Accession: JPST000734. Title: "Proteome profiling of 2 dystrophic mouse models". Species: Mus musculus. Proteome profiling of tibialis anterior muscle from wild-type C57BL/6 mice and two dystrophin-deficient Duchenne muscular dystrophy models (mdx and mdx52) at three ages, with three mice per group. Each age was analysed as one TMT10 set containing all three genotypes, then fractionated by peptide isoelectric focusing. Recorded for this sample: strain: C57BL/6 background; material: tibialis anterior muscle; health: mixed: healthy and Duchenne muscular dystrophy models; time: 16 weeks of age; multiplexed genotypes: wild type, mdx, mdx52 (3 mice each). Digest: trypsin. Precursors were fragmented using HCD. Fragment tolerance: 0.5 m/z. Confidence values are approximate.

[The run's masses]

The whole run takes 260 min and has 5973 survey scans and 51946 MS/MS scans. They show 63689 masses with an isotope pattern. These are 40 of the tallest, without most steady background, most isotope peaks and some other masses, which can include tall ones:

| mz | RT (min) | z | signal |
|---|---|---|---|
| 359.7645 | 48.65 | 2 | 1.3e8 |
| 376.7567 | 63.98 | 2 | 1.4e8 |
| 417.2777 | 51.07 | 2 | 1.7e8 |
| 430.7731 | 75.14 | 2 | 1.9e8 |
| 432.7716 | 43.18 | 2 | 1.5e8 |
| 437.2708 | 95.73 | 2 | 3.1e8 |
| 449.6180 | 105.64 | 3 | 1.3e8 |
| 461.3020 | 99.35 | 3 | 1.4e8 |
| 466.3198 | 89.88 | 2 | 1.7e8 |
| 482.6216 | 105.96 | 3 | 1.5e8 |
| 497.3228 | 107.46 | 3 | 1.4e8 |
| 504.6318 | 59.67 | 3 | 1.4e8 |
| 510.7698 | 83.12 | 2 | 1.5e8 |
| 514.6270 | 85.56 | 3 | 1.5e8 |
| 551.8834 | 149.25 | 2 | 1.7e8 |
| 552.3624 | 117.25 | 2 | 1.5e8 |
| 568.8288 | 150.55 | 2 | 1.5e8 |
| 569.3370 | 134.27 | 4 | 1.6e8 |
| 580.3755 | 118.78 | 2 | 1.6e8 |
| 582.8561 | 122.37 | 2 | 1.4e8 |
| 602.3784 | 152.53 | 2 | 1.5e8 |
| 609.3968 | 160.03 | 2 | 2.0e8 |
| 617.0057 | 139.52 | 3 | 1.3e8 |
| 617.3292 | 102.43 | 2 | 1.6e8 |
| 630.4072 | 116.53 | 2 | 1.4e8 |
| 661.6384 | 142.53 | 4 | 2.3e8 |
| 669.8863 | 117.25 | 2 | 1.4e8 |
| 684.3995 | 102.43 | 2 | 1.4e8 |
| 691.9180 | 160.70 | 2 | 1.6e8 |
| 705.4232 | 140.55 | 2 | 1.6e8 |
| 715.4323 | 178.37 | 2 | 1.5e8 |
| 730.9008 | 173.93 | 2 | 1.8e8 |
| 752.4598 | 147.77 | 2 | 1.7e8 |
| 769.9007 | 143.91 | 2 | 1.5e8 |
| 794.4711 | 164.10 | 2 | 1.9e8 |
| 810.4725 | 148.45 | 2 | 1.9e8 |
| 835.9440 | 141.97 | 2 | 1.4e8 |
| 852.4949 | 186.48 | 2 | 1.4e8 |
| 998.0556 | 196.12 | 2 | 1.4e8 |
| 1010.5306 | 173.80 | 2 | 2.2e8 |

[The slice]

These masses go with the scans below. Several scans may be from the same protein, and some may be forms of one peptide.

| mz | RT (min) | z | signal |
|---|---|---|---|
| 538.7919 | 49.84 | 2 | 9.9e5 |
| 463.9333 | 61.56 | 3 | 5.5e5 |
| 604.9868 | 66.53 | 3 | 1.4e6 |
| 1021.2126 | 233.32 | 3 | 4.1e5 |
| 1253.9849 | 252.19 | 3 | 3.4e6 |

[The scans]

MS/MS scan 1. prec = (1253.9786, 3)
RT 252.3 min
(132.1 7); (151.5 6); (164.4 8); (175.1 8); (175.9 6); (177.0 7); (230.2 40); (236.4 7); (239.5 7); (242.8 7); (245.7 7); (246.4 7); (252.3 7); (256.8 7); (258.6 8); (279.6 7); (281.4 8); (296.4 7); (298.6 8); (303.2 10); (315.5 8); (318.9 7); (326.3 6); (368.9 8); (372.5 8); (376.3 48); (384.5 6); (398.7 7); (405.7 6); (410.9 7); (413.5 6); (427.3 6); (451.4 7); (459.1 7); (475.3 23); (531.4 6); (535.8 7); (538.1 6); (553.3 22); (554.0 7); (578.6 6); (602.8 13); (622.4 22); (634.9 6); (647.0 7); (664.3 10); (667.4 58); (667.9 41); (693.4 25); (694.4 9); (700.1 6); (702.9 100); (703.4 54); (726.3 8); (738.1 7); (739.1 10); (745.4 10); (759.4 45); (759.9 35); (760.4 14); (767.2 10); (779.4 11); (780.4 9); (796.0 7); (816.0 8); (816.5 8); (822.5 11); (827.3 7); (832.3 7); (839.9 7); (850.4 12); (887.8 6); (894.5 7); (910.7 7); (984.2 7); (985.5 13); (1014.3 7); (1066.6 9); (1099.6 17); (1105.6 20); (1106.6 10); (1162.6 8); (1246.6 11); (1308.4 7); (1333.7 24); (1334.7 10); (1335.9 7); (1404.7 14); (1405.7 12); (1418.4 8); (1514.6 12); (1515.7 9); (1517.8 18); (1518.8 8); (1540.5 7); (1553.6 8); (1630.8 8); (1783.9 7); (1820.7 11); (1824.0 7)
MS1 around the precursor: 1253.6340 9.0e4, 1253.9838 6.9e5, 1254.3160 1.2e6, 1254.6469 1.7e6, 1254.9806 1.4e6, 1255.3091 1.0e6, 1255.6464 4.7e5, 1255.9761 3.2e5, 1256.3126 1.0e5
Match: unidentified

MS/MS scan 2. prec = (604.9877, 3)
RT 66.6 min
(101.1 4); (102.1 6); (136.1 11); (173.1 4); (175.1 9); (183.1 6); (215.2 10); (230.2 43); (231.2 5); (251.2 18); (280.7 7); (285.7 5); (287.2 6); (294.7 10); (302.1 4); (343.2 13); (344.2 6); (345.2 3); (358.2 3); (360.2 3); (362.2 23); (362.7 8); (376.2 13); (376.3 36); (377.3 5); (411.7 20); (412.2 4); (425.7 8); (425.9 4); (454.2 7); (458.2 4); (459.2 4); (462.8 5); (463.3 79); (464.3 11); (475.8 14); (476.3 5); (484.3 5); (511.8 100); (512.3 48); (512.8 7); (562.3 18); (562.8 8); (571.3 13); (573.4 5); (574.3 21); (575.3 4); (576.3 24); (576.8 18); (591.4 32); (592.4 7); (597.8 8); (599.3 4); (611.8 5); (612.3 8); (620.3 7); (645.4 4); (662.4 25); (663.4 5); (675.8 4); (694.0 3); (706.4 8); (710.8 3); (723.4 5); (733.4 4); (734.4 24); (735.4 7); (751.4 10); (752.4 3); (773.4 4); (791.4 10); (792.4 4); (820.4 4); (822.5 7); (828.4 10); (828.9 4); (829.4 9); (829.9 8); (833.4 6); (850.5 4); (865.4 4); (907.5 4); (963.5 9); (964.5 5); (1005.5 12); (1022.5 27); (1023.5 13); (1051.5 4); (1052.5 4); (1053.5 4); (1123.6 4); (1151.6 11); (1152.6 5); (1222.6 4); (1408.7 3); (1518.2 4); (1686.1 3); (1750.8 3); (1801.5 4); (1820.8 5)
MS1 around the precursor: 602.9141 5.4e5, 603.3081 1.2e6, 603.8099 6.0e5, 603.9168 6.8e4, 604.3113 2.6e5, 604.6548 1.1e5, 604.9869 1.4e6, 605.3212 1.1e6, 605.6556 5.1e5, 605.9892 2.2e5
Match: [TMT6plex]-LSC[Carbamidomethyl]SNDDFGVLK[TMT6plex]
Confidence: 0.80
Not ruled out: -
Source protein: Olfactory receptor GA_x5J8B7W5KGR-591839-591418 (Q8K519), if the peptide is right
Fragment matches: 511.8 y7^2+; 376.3 y1; 1022.5 y7; 562.3 a3; 571.3 y3-17; 343.2 b1; 1023.5 y7 isotope; 1005.5 y7-17; 294.7 y3^2+; 791.4 b5; 612.3 y9^2+; 377.3 y1 isotope; 645.4 y4; 773.4 b5-18; 907.5 y6; 412.2 b2-18; 358.2 y1-18

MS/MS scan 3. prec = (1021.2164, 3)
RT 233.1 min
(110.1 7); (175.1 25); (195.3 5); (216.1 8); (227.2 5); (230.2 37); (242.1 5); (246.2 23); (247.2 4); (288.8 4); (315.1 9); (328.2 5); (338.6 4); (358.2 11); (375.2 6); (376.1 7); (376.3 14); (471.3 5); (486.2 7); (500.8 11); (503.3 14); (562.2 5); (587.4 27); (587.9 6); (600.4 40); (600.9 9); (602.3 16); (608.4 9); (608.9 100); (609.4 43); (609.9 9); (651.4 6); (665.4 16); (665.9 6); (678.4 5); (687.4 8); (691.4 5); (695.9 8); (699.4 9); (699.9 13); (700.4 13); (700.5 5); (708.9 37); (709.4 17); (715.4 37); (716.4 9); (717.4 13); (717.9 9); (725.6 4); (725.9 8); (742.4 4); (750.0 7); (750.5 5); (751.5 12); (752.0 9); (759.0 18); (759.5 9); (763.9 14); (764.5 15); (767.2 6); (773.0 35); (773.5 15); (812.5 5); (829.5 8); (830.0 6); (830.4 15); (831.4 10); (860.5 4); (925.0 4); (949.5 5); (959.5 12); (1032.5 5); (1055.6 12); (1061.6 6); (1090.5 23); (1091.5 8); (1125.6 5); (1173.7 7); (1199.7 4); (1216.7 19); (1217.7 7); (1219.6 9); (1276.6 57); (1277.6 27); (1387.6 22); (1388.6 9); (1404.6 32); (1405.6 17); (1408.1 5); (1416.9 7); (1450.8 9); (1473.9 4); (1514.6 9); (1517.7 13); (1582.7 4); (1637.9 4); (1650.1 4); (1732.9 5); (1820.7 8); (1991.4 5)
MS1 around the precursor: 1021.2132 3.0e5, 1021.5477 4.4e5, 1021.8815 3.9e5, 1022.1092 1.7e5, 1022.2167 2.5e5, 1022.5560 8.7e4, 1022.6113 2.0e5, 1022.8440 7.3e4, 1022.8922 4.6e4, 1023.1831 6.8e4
Match: [TMT6plex]-SALQSINEWASQTTDGK[Succinyl]LPEVTK[TMT6plex]
Confidence: 0.75
Not ruled out: -
Source protein: Serpin H1 (Serpinh1, P19324), if the peptide is right
Fragment matches: 708.9 b11^2+; 773.0 b12^2+; 665.4 b10^2+; 602.3 y14^3+; 376.3 y1; 763.9 b12-18^2+; 1517.7 y11; 1055.6 b8-17; 358.2 y1-18; 600.9 y8^2+; 699.4 b5-17; 759.5 y11^2+; 829.5 b6; 687.4 y4-18; 1173.7 y18^2+; 1732.9 y13; 750.5 y11-18^2+; 1125.6 y7-18; 812.5 b6-17; 288.8 y3^2+

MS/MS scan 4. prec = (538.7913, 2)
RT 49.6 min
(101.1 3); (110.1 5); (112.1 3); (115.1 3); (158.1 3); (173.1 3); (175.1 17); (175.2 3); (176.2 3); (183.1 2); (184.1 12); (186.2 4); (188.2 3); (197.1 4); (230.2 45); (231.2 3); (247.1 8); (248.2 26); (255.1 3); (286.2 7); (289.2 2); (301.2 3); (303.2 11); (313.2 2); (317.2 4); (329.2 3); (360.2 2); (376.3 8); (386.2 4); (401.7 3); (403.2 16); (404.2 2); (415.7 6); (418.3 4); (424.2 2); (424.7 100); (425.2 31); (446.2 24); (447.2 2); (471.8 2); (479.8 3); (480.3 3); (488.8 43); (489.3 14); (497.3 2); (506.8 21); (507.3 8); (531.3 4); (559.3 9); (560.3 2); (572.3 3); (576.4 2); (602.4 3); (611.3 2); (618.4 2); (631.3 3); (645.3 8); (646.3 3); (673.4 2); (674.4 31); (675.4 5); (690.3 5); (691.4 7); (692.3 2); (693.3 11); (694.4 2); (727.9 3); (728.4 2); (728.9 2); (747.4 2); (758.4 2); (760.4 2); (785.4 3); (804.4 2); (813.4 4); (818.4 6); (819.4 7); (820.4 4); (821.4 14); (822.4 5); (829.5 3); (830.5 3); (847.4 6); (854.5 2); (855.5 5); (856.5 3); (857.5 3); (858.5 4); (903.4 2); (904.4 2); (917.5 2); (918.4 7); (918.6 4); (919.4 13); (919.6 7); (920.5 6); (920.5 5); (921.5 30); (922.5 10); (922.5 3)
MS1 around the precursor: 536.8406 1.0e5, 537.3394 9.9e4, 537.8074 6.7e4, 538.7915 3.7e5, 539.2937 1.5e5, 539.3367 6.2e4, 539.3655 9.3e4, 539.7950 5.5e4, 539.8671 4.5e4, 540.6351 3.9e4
Match: [TMT6plex]-SNSRNNR
Confidence: 0.90
Not ruled out: -
Source protein: E3 ubiquitin-protein ligase MIB1 (Mib1, Q80SY4)
Fragment matches: 674.4 b4; 175.1 y1; 403.2 y3 or a2; 559.3 y4; 675.4 b4 isotope; 317.2 b1; 158.1 y1-17; 560.3 y4 isotope

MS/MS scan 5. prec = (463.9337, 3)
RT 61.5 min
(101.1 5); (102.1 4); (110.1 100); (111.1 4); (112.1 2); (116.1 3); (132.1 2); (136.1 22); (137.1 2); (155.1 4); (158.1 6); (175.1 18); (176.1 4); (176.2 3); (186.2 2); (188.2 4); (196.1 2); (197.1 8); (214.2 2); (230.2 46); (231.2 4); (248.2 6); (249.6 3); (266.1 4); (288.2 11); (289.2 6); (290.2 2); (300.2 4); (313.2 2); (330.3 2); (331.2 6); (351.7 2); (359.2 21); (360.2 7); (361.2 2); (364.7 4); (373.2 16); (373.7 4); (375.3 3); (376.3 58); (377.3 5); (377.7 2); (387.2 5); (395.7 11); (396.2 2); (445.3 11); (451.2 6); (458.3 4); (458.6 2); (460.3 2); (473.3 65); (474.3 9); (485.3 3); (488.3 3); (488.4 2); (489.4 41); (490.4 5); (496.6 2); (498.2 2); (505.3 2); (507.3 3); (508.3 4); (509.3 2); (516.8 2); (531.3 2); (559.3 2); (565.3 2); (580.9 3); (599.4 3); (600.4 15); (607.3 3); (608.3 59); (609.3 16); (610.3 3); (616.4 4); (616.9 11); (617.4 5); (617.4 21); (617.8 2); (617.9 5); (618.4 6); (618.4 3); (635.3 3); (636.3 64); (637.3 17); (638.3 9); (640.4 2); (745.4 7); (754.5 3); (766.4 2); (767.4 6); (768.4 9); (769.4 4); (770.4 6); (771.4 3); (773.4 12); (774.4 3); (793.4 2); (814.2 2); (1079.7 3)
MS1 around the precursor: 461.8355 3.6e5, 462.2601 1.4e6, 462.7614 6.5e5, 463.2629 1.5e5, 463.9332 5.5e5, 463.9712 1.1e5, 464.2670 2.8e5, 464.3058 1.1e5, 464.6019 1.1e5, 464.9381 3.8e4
Match: [TMT6plex]-ENYHQIK[TMT6plex]
Confidence: 0.85
Not ruled out: [Acetyl]-M[Oxidation]WLQQRLK[TMT6plex] (0.10)
More than one peptide fits the precursor and some of the fragments.
Fragment matches (best match): 110.1 immonium H; 473.3 b2; 636.3 b3; 608.3 a3; 376.3 y1; 489.4 y2; 136.1 immonium Y; 617.4 y3; 359.2 b1; 637.3 b3 isotope; 600.4 y3-17; 773.4 b4; 445.3 a2; 474.3 b2 isotope; 360.2 b1 isotope; 331.2 a1; 387.2 b4^2+; 490.4 y2 isotope; 377.3 y1 isotope; 599.4 y3-18; 754.5 y4; 774.4 b4 isotope; 377.7 y4^2+

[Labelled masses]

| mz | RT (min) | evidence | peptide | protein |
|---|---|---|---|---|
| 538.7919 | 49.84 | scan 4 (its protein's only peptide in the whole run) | [TMT6plex]-SNSRNNR | Mib1 (rests on one peptide) |
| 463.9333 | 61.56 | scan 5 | [TMT6plex]-ENYHQIK[TMT6plex] | - |
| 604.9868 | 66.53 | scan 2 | [TMT6plex]-LSC[Carbamidomethyl]SNDDFGVLK[TMT6plex] (uncertain) | Olfactory receptor GA_x5J8B7W5KGR-591839-591418 (Q8K519), if the peptide is right |
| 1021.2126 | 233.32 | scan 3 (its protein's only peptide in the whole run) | [TMT6plex]-SALQSINEWASQTTDGK[Succinyl]LPEVTK[TMT6plex] (uncertain) | Serpinh1, if the peptide is right (rests on one peptide) |
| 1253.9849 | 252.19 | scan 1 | no label | - |